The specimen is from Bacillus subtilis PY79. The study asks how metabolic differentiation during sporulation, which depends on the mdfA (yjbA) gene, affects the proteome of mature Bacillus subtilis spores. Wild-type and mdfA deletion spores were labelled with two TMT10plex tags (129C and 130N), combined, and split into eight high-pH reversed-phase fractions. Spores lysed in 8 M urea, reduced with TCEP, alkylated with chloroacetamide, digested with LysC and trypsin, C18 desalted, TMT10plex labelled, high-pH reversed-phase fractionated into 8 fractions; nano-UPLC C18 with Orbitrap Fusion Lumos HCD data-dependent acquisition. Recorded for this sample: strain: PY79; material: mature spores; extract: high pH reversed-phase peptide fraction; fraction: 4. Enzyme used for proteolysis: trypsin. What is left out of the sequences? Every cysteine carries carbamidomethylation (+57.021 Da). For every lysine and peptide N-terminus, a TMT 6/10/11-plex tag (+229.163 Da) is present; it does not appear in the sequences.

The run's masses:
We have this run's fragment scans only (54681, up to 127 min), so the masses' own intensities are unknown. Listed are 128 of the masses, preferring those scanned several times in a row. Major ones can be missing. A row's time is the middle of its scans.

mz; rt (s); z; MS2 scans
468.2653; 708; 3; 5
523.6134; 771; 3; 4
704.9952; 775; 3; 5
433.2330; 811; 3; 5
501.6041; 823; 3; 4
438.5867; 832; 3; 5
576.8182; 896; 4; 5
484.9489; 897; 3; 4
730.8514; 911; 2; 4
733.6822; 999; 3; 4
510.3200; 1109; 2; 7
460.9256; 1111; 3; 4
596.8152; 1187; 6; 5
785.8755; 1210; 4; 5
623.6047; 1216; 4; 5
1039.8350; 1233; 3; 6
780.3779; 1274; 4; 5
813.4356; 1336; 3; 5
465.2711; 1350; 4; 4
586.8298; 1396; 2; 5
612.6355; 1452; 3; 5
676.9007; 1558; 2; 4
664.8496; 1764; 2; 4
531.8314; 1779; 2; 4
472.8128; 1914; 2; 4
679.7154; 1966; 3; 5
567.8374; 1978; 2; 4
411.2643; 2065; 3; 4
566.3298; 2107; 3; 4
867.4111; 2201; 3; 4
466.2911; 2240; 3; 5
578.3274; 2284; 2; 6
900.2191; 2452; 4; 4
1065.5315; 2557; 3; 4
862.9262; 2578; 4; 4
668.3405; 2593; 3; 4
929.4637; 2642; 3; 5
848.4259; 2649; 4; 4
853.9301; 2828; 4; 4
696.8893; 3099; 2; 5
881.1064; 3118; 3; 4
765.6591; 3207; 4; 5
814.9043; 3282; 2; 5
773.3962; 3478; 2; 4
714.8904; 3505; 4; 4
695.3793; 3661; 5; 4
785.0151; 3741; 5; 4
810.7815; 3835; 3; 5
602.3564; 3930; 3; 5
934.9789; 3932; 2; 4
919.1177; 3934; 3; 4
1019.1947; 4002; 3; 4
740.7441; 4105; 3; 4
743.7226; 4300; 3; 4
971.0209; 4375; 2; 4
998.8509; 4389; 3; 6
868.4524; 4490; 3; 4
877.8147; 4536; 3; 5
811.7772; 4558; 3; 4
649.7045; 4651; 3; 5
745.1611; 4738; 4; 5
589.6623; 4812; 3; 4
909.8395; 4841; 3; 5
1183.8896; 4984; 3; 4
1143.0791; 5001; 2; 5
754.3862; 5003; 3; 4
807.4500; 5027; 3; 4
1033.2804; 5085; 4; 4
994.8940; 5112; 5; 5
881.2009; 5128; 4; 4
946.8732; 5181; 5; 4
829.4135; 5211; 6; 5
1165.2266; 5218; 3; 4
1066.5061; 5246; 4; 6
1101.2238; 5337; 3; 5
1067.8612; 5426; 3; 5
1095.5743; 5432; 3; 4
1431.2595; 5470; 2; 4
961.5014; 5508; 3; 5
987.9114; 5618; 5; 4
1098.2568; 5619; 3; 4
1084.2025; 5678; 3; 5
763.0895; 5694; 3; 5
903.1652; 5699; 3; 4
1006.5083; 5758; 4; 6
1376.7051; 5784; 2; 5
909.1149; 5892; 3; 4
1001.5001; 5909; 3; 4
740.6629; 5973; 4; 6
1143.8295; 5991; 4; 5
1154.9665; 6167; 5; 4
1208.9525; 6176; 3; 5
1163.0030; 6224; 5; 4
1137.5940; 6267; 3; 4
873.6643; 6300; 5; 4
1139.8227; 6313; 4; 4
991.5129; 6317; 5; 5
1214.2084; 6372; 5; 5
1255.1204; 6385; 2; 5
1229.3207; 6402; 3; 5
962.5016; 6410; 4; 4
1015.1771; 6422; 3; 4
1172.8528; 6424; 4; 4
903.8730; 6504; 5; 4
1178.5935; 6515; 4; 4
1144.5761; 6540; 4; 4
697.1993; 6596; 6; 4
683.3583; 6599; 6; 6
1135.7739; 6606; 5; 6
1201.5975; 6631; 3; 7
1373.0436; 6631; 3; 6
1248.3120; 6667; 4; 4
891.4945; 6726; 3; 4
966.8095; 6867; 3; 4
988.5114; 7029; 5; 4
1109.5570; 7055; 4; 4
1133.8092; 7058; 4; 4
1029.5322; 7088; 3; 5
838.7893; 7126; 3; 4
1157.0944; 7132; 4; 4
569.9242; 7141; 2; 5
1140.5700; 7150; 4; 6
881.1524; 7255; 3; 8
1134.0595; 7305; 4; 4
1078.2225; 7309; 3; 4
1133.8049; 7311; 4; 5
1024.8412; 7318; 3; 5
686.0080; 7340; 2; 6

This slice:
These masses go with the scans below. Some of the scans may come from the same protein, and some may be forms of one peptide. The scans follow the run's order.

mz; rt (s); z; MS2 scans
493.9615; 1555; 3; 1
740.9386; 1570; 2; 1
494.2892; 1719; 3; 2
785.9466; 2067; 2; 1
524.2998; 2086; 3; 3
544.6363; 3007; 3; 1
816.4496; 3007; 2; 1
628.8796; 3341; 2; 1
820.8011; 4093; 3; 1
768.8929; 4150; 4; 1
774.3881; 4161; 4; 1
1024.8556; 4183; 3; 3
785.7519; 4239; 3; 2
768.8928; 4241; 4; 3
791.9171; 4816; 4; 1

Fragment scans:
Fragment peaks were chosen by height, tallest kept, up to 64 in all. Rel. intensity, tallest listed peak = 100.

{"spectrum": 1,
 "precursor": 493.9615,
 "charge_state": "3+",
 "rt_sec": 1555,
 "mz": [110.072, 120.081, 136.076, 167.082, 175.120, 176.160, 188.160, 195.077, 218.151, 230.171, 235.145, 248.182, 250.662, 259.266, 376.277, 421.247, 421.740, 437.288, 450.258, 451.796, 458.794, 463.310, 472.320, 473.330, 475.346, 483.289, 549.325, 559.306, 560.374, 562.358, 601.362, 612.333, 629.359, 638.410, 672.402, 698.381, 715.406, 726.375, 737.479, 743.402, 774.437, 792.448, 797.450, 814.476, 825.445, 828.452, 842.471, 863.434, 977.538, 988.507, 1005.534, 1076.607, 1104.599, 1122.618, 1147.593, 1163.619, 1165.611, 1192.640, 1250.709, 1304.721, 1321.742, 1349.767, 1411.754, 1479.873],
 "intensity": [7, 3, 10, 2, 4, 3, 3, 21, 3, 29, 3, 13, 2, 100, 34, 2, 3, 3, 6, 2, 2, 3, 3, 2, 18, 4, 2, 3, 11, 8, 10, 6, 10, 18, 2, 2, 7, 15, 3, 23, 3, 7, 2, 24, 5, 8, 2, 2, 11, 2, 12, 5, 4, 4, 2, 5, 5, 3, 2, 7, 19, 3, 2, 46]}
Peptide: RNENVYVK
Reliability: 0.99
Peak annotations: 136.076 Y immonium; 230.171 intact tag; 250.662 b2++; 376.277 y1; 421.740 b5++; 472.320 a2; 475.346 y2; 483.289 b2-NH3; 601.362 a3; 612.333 b3-NH3; 629.359 b3; 638.410 y3; 715.406 a4; 726.375 b4-NH3; 737.479 y4; 743.402 b4; 814.476 a5; 825.445 b5-NH3; 842.471 b5; 977.538 a6; 988.507 b6-NH3; 1005.534 b6; 1076.607 y7-H2O; 1104.599 b7; 1479.873 precursor

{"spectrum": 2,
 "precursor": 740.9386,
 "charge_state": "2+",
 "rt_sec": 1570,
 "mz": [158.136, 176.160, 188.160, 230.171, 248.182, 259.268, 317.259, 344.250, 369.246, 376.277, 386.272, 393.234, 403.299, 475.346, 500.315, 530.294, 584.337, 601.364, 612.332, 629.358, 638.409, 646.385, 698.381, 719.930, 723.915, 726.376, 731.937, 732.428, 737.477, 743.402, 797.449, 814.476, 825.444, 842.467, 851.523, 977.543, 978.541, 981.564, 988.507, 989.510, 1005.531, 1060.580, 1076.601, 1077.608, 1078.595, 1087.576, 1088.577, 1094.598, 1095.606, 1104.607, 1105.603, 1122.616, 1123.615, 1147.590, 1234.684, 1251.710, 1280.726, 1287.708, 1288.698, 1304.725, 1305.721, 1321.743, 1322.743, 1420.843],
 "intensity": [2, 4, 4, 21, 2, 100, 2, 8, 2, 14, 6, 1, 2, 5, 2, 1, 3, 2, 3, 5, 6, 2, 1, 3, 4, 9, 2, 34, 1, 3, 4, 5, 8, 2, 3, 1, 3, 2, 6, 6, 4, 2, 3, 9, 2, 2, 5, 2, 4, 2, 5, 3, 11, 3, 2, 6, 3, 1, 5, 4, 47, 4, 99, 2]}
Peptide: RNENVYVK with an M+1 precursor
Reliability: 0.99
Peak annotations: 230.171 intact tag; 369.246 y4++; 376.277 y1; 386.272 b1; 475.346 y2; 500.315 b2; 601.364 a3; 612.332 b3-NH3; 629.358 b3; 638.409 y3; 726.376 b4-NH3; 737.477 y4; 743.402 b4; 814.476 a5; 825.444 b5-NH3; 842.467 b5; 851.523 y5; 977.543 a6; 978.541 a6 iso1; 988.507 b6-NH3; 989.510 b6-NH3 iso1; 1005.531 b6; 1076.601 y7-H2O; 1077.608 y7-H2O iso1; 1087.576 b7-NH3; 1088.577 b7-NH3 iso1; 1094.598 y7; 1095.606 y7 iso1; 1104.607 b7; 1105.603 b7 iso1

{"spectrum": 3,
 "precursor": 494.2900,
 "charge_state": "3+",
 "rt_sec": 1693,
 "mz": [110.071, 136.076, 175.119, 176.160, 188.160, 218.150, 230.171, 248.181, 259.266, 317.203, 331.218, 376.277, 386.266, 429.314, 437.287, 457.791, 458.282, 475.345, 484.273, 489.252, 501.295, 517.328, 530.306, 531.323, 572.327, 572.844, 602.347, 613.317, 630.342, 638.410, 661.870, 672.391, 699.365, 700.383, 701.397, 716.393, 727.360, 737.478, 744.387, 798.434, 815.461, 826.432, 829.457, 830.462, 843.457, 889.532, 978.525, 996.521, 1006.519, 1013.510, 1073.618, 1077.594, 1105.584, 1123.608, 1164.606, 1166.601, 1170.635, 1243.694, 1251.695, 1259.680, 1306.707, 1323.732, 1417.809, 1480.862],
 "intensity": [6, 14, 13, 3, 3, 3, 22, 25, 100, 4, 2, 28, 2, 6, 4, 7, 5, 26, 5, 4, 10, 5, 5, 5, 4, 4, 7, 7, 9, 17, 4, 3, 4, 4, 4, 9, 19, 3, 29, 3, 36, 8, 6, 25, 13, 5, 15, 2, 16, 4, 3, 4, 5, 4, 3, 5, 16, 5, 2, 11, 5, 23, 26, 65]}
Against scan 1, this peptide measures about 0.99 Da heavier. Shared peaks include scan 1's y1, y2, y3 and y4. Moved by the same mass: scan 1's b3 to 630.342, b4 to 744.387, b5 to 843.457, b6 to 1006.519, b7 to 1105.584.
Peptide: RN(deam)ENVYVK
Reliability: 0.99
Peak annotations: 136.076 Y immonium; 230.171 intact tag; 376.277 y1; 475.345 y2; 484.273 b2-NH3; 501.295 b2; 602.347 a3; 613.317 b3-NH3; 630.342 b3; 638.410 y3; 716.393 a4; 727.360 b4-NH3; 737.478 y4; 744.387 b4; 815.461 a5; 826.432 b5-NH3; 843.457 b5; 978.525 a6; 1006.519 b6; 1077.594 a7; 1105.584 b7; 1480.862 precursor

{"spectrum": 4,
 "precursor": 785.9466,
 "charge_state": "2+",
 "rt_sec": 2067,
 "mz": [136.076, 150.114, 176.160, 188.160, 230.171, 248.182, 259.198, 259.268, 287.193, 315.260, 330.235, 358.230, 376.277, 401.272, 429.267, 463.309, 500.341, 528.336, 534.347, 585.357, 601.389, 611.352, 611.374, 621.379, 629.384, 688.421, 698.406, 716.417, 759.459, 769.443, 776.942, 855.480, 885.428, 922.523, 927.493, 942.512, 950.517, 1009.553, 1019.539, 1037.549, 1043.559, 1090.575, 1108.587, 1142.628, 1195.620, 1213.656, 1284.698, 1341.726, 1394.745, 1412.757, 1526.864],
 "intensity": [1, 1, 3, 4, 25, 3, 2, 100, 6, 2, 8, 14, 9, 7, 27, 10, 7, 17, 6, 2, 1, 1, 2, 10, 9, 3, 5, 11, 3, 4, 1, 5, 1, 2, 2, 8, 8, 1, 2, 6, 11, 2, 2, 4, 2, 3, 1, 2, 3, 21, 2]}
Peptide: GAAVTSAYSASK
Reliability: 0.99
Peak annotations: 136.076 Y immonium; 230.171 intact tag; 259.198 a1; 287.193 b1; 330.235 a2; 358.230 b2; 376.277 y1; 401.272 a3; 429.267 b3; 463.309 y2; 500.341 a4; 528.336 b4; 534.347 y3; 601.389 a5; 611.374 b5-H2O; 621.379 y4; 629.384 b5; 688.421 a6; 698.406 b6-H2O; 716.417 b6; 769.443 b7-H2O; 776.942 precursor-H2O++; 855.480 y6; 922.523 a8; 942.512 y7; 950.517 b8; 1009.553 a9; 1019.539 b9-H2O; 1037.549 b9; 1043.559 y8; 1090.575 b10-H2O; 1108.587 b10; 1142.628 y9; 1195.620 b11; 1213.656 y10; 1284.698 y11

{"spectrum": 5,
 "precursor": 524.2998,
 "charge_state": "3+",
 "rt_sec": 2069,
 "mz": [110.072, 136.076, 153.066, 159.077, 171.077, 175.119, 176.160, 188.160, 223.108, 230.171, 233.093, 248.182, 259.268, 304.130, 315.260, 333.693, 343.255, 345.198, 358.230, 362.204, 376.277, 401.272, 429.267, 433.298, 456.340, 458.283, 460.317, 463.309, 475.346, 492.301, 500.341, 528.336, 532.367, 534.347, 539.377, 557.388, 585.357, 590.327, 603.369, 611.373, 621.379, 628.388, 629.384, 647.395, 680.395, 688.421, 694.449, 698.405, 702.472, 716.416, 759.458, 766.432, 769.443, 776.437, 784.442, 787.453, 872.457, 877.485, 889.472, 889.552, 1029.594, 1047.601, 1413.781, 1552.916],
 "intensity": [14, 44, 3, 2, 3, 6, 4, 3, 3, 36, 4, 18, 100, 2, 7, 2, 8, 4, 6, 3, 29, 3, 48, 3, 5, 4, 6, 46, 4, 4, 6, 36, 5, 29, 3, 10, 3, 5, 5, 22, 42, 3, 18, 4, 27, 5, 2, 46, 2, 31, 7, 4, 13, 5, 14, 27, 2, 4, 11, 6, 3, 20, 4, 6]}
The same neutral mass as scan 4, at another charge and at about the same time. Shared peaks include scan 4's b3, b4, b5, b6, y1, y2, y3 and y4.
Peptide: GAAVTSAYSASK
Reliability: 0.99
Peak annotations: 136.076 Y immonium; 159.077 int. SA; 230.171 intact tag; 358.230 b2; 376.277 y1; 401.272 a3; 429.267 b3; 463.309 y2; 500.341 a4; 528.336 b4; 534.347 y3; 603.369 y4-H2O; 611.373 b5-H2O; 621.379 y4; 629.384 b5; 688.421 a6; 698.405 b6-H2O; 716.416 b6; 759.458 a7; 766.432 y5-H2O; 769.443 b7-H2O; 784.442 y5; 787.453 b7

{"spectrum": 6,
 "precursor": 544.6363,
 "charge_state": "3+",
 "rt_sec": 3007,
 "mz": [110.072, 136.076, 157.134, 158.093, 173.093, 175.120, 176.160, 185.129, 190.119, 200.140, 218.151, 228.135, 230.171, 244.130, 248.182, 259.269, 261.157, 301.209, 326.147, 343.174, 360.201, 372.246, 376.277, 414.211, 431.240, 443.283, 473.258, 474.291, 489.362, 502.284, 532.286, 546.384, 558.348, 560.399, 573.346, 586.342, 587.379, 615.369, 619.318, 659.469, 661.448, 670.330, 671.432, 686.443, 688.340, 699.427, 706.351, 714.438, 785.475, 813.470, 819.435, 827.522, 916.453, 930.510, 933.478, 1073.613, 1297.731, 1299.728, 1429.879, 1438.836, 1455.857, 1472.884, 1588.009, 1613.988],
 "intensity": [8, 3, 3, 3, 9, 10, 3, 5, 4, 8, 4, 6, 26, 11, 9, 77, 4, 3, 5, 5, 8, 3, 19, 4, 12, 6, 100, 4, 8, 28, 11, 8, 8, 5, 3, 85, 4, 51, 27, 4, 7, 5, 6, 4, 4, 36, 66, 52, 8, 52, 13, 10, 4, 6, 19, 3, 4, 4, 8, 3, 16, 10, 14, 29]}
Peptide: AGDIINISSTAGQR
Reliability: 0.99
Peak annotations: 158.093 y1-NH3; 173.093 int. TA; 175.120 y1; 200.140 int. IN-CO; 228.135 int. IN; 230.171 intact tag; 301.209 b1; 343.174 y3-NH3; 360.201 y3; 414.211 y4-NH3; 431.240 y4; 473.258 b3; 532.286 y5; 558.348 a4; 586.342 b4; 619.318 y6; 671.432 a5; 688.340 y7-H2O; 699.427 b5; 706.351 y7; 785.475 a6; 813.470 b6; 819.435 y8; 916.453 y9-NH3; 933.478 y9

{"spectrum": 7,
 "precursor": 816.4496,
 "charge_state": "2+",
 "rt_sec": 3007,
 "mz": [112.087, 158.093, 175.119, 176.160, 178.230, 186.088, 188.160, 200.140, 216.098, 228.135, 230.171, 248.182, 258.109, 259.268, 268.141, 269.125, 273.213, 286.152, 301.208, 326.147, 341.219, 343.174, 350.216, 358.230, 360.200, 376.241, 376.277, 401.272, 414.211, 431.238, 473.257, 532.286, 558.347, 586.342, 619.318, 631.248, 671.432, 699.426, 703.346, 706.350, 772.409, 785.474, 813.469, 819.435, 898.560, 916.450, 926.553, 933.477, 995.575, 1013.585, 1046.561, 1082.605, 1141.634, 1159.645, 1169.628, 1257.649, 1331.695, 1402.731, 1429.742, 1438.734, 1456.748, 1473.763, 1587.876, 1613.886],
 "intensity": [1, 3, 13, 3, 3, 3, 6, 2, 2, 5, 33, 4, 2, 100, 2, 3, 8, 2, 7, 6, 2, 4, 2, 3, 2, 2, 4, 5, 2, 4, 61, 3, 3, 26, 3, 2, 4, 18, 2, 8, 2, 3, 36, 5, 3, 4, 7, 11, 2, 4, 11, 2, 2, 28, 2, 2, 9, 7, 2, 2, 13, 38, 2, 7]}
The same neutral mass as scan 6, at another charge and at about the same time. Recurring here: that scan's y1, y3, y4, y5, y6, y7, y8 and y9.
Peptide: AGDIINISSTAGQR
Reliability: 0.99
Peak annotations: 112.087 R-NH3 immonium; 158.093 y1-NH3; 175.119 y1; 186.088 int. GQ; 200.140 int. IN-CO; 228.135 int. IN; 230.171 intact tag; 273.213 a1; 286.152 y2-NH3; 301.208 b1; 341.219 int. IIN; 343.174 y3-NH3; 358.230 b2; 360.200 y3; 414.211 y4-NH3; 431.238 y4; 473.257 b3; 532.286 y5; 558.347 a4; 586.342 b4; 619.318 y6; 671.432 a5; 699.426 b5; 706.350 y7; 785.474 a6; 813.469 b6; 819.435 y8; 898.560 a7; 916.450 y9-NH3; 926.553 b7; 933.477 y9; 995.575 b8-H2O; 1013.585 b8; 1046.561 y10; 1082.605 b9-H2O; 1141.634 y11-H2O; 1159.645 y11; 1257.649 y12-NH3; 1331.695 y13

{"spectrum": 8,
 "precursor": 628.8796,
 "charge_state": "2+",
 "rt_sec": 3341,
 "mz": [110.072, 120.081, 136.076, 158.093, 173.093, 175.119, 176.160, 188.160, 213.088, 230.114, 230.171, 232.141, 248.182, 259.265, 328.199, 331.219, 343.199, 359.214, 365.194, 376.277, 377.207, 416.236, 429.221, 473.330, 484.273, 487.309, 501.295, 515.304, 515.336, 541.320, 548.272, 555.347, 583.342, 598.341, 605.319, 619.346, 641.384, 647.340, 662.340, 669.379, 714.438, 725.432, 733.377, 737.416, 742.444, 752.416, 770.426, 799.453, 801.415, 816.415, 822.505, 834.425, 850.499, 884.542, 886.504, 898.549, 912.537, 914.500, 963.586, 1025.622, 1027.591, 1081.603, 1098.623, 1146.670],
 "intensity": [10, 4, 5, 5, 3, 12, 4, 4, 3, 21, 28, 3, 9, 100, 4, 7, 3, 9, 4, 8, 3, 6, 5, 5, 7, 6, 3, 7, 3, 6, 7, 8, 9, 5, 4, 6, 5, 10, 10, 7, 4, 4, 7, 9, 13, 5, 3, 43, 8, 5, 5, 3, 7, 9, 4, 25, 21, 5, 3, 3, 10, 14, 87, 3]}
Peptide: EGVNIGLIGR
Reliability: 0.99
Peak annotations: 158.093 y1-NH3; 175.119 y1; 230.171 intact tag; 232.141 y2; 328.199 y3-NH3; 331.219 a1; 359.214 b1; 416.236 b2; 487.309 a3; 515.304 b3; 515.336 y5; 725.432 y7-NH3; 799.453 b6; 884.542 a7; 898.549 y9; 912.537 b7; 1025.622 b8

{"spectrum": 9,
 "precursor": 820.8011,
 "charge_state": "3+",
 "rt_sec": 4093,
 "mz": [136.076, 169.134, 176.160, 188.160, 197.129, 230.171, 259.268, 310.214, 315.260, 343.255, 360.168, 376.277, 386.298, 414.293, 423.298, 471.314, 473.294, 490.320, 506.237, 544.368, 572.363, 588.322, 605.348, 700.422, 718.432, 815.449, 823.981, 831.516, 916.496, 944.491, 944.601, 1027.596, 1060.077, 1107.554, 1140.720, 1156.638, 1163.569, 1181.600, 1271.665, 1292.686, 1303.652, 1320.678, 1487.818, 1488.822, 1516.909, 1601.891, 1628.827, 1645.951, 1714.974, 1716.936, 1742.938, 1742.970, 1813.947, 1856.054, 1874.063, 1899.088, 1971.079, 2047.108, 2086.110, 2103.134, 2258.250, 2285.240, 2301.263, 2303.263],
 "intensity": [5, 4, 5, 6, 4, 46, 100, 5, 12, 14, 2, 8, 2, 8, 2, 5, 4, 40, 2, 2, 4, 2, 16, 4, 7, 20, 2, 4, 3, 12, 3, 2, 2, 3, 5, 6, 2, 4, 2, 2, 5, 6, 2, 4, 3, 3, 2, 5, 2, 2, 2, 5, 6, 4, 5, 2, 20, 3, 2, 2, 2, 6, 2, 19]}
Peptide: LAGTQDQ(deam)YGRPVLLLN(deam)NK
Reliability: 0.98
Peak annotations: 136.076 Y immonium; 169.134 int. PV-CO; 197.129 int. PV; 230.171 intact tag; 310.214 int. PVL; 315.260 a1; 343.255 b1; 376.277 y1; 386.298 a2; 414.293 b2; 423.298 int. PVLL; 471.314 b3; 473.294 y2-NH3; 490.320 y2; 506.237 int. Q(deam)YGR; 544.368 a4; 572.363 b4; 588.322 y3-NH3; 605.348 y3; 700.422 b5; 718.432 y4; 815.449 b6; 831.516 y5; 916.496 a7; 944.491 b7; 944.601 y6; 1107.554 b8; 1140.720 y8; 1292.686 a10; 1303.652 b10-NH3; 1320.678 b10; 1516.909 y11; 1645.951 y12; 1714.974 a14; 1742.970 b14; 1856.054 b15; 1971.079 b16; 2047.108 y16

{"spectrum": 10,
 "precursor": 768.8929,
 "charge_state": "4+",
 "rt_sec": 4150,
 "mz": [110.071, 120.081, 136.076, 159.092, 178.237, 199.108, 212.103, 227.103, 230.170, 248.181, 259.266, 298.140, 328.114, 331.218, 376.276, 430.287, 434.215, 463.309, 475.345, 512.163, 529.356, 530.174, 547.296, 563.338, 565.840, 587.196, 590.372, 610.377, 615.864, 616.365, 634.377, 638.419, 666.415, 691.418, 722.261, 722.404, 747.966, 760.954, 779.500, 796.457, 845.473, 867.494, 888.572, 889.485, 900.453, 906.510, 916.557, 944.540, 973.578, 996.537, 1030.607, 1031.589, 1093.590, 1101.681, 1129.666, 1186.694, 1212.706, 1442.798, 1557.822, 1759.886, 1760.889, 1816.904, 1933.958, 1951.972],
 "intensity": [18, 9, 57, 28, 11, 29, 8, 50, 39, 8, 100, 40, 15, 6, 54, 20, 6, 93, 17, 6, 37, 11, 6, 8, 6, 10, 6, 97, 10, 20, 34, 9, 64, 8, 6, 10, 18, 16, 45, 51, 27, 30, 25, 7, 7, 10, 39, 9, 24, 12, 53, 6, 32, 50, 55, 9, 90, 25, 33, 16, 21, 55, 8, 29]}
Peptide: TVVHLHGGVTPDDSDGYPEAWFSK
Reliability: 0.99
Peak annotations: 110.071 H immonium; 120.081 F immonium; 136.076 Y immonium; 159.092 W immonium; 199.108 int. TP; 227.103 int. PE; 230.170 intact tag; 298.140 int. PEA; 328.114 int. PDD; 331.218 b1; 376.276 y1; 430.287 b2; 463.309 y2; 529.356 b3; 530.174 int. PDDSD; 547.296 y7++; 587.196 int. PDDSDG; 610.377 y3; 615.864 b10++; 638.419 a4; 666.415 b4; 779.500 b5; 796.457 y4; 867.494 y5; 916.557 b6; 973.578 b7; 996.537 y6; 1030.607 b8; 1093.590 y7; 1101.681 a9; 1129.666 b9; 1212.706 b10-H2O; 1442.798 b12; 1557.822 b13; 1759.886 b15; 1760.889 b15 iso1; 1816.904 b16
Likely also present: FVSAPNVSQELNTTDVK (3+), giving 475.345 y2; 563.338 b3; 590.372 y3; 634.377 b4; 691.418 y4; 845.473 b6; 906.510 y6; 944.540 b7

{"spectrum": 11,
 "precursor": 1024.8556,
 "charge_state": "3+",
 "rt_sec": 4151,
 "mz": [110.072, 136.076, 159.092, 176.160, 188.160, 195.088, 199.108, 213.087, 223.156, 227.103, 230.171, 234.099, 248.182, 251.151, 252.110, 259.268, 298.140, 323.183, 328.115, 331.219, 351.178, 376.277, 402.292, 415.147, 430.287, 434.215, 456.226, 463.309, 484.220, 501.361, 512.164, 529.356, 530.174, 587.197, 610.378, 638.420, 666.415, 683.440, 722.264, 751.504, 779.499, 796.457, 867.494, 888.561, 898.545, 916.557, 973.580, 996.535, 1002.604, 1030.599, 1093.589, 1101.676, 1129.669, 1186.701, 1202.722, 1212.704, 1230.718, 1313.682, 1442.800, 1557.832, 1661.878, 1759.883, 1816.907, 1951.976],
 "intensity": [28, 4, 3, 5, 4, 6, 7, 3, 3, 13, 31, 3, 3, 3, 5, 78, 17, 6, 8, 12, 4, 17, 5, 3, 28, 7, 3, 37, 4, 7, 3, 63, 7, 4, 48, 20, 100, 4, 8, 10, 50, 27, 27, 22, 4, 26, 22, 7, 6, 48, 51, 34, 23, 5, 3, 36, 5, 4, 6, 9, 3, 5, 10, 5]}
The same neutral mass as scan 10, at another charge and at about the same time. The peaks in common include scan 10's b16, y1, y2, y3, y4, y5, y6 and y7.
Peptide: TVVHLHGGVTPDDSDGYPEAWFSK
Reliability: 0.99
Peak annotations: 110.072 H immonium; 136.076 Y immonium; 159.092 W immonium; 195.088 int. HG; 199.108 int. TP; 213.087 int. PD; 223.156 y2-H2O++; 227.103 int. PE; 230.171 intact tag; 251.151 int. HL; 252.110 int. HGG; 298.140 int. PEA; 328.115 int. PDD; 331.219 b1; 351.178 int. HGGV; 376.277 y1; 402.292 a2; 415.147 int. PDDS; 430.287 b2; 463.309 y2; 484.220 int. PEAW; 501.361 a3; 529.356 b3; 530.174 int. PDDSD; 587.197 int. PDDSDG; 610.378 y3; 638.420 a4; 666.415 b4; 751.504 a5; 779.499 b5; 796.457 y4; 867.494 y5; 888.561 a6; 898.545 b6-H2O; 916.557 b6; 973.580 b7; 996.535 y6; 1002.604 a8; 1030.599 b8; 1093.589 y7; 1101.676 a9; 1129.669 b9; 1202.722 a10; 1212.704 b10-H2O; 1230.718 b10; 1313.682 y9; 1442.800 b12; 1557.832 b13; 1759.883 b15; 1816.907 b16

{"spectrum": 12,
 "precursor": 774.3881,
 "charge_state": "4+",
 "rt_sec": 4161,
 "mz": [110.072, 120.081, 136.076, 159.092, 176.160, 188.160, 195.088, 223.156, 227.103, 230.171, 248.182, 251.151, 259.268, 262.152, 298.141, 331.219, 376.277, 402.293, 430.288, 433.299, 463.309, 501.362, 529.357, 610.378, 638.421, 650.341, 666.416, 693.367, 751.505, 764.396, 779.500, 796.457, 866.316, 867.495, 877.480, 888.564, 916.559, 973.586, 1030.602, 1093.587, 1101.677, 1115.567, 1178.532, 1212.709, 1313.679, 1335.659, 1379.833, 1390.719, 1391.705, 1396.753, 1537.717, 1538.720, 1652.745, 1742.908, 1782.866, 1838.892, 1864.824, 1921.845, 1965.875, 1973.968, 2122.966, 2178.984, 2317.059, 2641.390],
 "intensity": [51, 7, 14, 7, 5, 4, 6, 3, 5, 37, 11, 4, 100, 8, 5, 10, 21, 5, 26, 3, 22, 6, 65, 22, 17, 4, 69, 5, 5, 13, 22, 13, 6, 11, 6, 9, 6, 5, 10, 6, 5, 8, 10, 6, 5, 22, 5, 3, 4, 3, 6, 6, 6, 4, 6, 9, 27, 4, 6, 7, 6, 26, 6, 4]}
Relative to scan 11, the neutral mass is about 21.98 Da heavier. The peaks in common include that scan's b8, y1, y2, y3, y4, y5, y7 and y9. Moved by the same mass: scan 11's b16 to 1838.892.
Peptide: TVVHLHGGVTPDDSDGYPEAWFSK, carrying a sodium ion in place of a proton (+21.982 Da) at an undetermined site
Reliability: 0.90
Peak annotations: 110.072 H immonium; 120.081 F immonium; 136.076 Y immonium; 159.092 W immonium; 195.088 int. HG; 223.156 y2-H2O++; 227.103 int. PE; 230.171 intact tag; 251.151 int. HL; 298.141 int. PEA; 331.219 b1; 376.277 y1; 402.293 a2; 430.288 b2; 463.309 y2; 501.362 a3; 529.357 b3; 610.378 y3; 638.421 a4; 666.416 b4; 751.505 a5; 779.500 b5; 796.457 y4; 867.495 y5; 888.564 a6; 916.559 b6; 973.586 b7; 1030.602 b8; 1093.587 y7; 1212.709 b10-H2O; 1313.679 y9; 1537.717 y11; 1538.720 y11 iso1; 1652.745 y12; 1838.892 b16; 1864.824 y14; 1965.875 y15; 2178.984 y18

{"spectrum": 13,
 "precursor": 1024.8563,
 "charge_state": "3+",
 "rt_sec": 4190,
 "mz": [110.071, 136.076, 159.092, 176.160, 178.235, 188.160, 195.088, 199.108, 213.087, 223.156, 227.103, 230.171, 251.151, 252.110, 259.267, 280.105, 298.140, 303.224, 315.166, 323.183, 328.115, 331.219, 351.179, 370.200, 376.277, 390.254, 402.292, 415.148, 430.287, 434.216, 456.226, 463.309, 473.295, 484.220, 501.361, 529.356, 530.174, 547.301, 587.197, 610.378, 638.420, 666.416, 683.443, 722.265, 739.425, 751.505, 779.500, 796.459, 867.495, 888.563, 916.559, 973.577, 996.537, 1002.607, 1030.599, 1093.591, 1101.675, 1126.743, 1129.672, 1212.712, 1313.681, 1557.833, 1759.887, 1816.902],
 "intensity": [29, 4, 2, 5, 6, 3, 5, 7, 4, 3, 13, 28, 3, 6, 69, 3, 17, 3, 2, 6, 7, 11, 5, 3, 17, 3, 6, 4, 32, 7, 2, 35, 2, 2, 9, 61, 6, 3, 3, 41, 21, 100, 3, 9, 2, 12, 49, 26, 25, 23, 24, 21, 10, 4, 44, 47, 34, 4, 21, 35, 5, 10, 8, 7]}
The same precursor as scan 11. Recurring here: scan 11's y1, y2, y3, y4, y5, y6, y7 and y9.
Peptide: TVVHLHGGVTPDDSDGYPEAWFSK
Reliability: 0.99
Peak annotations: 110.071 H immonium; 136.076 Y immonium; 159.092 W immonium; 195.088 int. HG; 199.108 int. TP; 213.087 int. PD; 223.156 y2-H2O++; 227.103 int. PE; 230.171 intact tag; 251.151 int. HL; 252.110 int. HGG; 298.140 int. PEA; 303.224 a1; 315.166 int. GGVT; 328.115 int. PDD; 331.219 b1; 351.179 int. HGGV; 376.277 y1; 390.254 b5++; 402.292 a2; 415.148 int. PDDS; 430.287 b2; 463.309 y2; 484.220 int. PEAW; 501.361 a3; 529.356 b3; 530.174 int. PDDSD; 547.301 y7++; 587.197 int. PDDSDG; 610.378 y3; 638.420 a4; 666.416 b4; 751.505 a5; 779.500 b5; 796.459 y4; 867.495 y5; 888.563 a6; 916.559 b6; 973.577 b7; 996.537 y6; 1002.607 a8; 1030.599 b8; 1093.591 y7; 1101.675 a9; 1129.672 b9; 1212.712 b10-H2O; 1313.681 y9; 1557.833 b13; 1759.887 b15; 1816.902 b16

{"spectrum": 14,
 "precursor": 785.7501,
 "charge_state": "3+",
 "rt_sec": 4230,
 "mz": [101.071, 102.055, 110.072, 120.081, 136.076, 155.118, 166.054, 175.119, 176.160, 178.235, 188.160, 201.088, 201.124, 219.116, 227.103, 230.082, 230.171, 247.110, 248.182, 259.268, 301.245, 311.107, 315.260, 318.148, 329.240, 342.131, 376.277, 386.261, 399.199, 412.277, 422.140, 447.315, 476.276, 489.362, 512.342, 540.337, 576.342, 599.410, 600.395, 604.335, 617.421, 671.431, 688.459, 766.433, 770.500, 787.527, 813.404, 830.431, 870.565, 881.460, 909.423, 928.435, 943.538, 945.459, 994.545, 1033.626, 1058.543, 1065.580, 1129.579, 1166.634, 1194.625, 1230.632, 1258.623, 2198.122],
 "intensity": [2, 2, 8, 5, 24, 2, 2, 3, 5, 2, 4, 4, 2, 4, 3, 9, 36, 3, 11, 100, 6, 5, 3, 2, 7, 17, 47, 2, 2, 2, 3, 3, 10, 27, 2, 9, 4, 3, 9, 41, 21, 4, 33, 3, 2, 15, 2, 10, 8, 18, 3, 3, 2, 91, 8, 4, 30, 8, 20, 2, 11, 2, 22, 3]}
Peptide: VM(ox)QPEDLAEYM(ox)VAQLK
Reliability: 0.99
Peak annotations: 101.071 Q immonium; 102.055 E immonium; 136.076 Y immonium; 201.088 int. AE; 219.116 int. M(ox)V-CO; 227.103 int. PE; 230.171 intact tag; 247.110 int. M(ox)V; 301.245 a1; 311.107 int. YM(ox); 318.148 int. M(ox)VA; 329.240 b1; 342.131 int. PED; 376.277 y1; 412.277 b2-CH4SO; 476.276 b2; 489.362 y2; 540.337 b3-CH4SO; 576.342 a3; 599.410 y3-H2O; 600.395 y3-NH3; 604.335 b3; 617.421 y3; 671.431 y4-NH3; 688.459 y4; 766.433 b5-CH4SO; 770.500 y5-NH3; 787.527 y5; 813.404 b5-NH3; 830.431 b5; 870.565 y6-CH4SO; 881.460 b6-CH4SO; 928.435 b6-NH3; 945.459 b6; 994.545 b7-CH4SO; 1033.626 y7-CH4SO; 1058.543 b7; 1065.580 b8-CH4SO; 1129.579 b8; 1194.625 b9-CH4SO; 1230.632 a9; 1258.623 b9

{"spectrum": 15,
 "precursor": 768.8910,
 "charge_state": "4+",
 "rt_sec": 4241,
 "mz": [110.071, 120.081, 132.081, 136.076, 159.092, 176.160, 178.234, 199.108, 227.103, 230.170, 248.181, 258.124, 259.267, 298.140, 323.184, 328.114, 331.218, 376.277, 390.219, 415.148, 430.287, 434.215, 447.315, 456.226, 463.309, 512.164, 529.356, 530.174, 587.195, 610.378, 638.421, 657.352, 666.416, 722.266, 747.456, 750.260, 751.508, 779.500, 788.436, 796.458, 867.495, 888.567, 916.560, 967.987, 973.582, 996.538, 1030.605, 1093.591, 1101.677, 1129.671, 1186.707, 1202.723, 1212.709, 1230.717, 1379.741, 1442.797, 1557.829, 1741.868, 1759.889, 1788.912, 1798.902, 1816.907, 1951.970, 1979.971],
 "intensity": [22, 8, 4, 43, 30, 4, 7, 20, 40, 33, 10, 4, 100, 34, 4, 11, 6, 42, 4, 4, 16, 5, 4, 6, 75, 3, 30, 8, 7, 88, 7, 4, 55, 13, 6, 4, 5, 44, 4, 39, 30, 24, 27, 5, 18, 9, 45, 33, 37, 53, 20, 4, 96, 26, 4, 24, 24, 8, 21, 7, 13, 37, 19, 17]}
Same precursor as scan 10, but 2 min later. Shared peaks include that scan's b16, y1, y2, y3, y4, y5, y6 and y7.
Peptide: TVVHLHGGVTPDDSDGYPEAWFSK
Reliability: 0.99
Peak annotations: 110.071 H immonium; 120.081 F immonium; 136.076 Y immonium; 159.092 W immonium; 199.108 int. TP; 227.103 int. PE; 230.170 intact tag; 258.124 int. AW; 298.140 int. PEA; 328.114 int. PDD; 331.218 b1; 376.277 y1; 390.219 y4-NH3++; 415.148 int. PDDS; 430.287 b2; 463.309 y2; 529.356 b3; 530.174 int. PDDSD; 587.195 int. PDDSDG; 610.378 y3; 638.421 a4; 666.416 b4; 751.508 a5; 779.500 b5; 796.458 y4; 867.495 y5; 888.567 a6; 916.560 b6; 973.582 b7; 996.538 y6; 1030.605 b8; 1093.591 y7; 1101.677 a9; 1129.671 b9; 1202.723 a10; 1212.709 b10-H2O; 1230.717 b10; 1442.797 b12; 1557.829 b13; 1741.868 b15-H2O; 1759.889 b15; 1788.912 a16; 1798.902 b16-H2O; 1816.907 b16; 1951.970 a17; 1979.971 b17

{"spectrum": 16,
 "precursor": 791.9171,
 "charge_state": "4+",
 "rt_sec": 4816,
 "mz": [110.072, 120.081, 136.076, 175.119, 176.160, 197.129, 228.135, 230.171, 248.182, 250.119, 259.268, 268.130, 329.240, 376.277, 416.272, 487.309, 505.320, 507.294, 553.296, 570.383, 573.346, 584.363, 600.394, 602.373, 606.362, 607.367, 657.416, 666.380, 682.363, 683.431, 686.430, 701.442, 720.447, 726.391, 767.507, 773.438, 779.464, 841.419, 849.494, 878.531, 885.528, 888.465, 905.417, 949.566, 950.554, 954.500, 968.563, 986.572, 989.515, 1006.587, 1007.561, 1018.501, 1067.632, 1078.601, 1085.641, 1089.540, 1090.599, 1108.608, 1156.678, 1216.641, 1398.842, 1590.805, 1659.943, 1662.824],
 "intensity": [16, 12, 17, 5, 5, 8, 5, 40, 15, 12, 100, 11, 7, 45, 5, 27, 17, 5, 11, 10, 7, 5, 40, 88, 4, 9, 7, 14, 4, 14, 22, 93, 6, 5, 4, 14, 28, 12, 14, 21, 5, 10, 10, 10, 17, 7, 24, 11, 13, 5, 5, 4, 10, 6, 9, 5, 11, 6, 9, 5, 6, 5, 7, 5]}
Peptide: VSALTPSTVASDM(ox)SIELNLTDGNPEK with an M+1 precursor
Reliability: 0.98
Peak annotations: 228.135 int. LN; 230.171 intact tag; 329.240 b1; 376.277 y1; 416.272 b2; 487.309 b3; 505.320 y2; 584.363 y3-H2O; 600.394 b4; 602.373 y3; 683.431 b5-H2O; 701.442 b5; 773.438 y5; 885.528 b7; 888.465 y6; 968.563 b8-H2O; 986.572 b8; 989.515 y7; 1067.632 b9-H2O; 1085.641 b9; 1089.540 y18++; 1156.678 b10; 1216.641 y9

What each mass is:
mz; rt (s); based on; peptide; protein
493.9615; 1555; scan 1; RNENVYVK; cotA
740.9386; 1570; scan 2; RNENVYVK with an M+1 precursor; cotA
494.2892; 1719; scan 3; RN(deam)ENVYVK; cotA
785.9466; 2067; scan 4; GAAVTSAYSASK; yoxD
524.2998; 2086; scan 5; GAAVTSAYSASK; yoxD
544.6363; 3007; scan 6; AGDIINISSTAGQR; yoxD
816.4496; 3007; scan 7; AGDIINISSTAGQR; yoxD
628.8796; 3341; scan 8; EGVNIGLIGR; yoxD
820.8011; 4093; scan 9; LAGTQDQ(deam)YGRPVLLLN(deam)NK; a variant or close relative of cotA
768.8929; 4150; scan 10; TVVHLHGGVTPDDSDGYPEAWFSK; cotA
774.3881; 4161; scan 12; TVVHLHGGVTPDDSDGYPEAWFSK with a sodium ion in place of a proton (+21.982 Da); the site is not settled; cotA
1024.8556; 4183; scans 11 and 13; TVVHLHGGVTPDDSDGYPEAWFSK; cotA
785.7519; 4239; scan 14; VM(ox)QPEDLAEYM(ox)VAQLK; yoxD
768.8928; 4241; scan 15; TVVHLHGGVTPDDSDGYPEAWFSK; cotA
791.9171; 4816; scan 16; VSALTPSTVASDM(ox)SIELNLTDGNPEK with an M+1 precursor; yoxD

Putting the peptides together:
- Scans 1, 2, 3, 9, 10, 11, 12, 13 and 15: 3 peptides of Laccase (cotA, P07788) or of its close relatives.
- Scans 4, 5, 6, 7, 8, 14 and 16: 5 peptides of Uncharacterized oxidoreductase YoxD (yoxD, P14802). These scans cover residues 29-38, 134-159 and 180-221 of its 238 residues.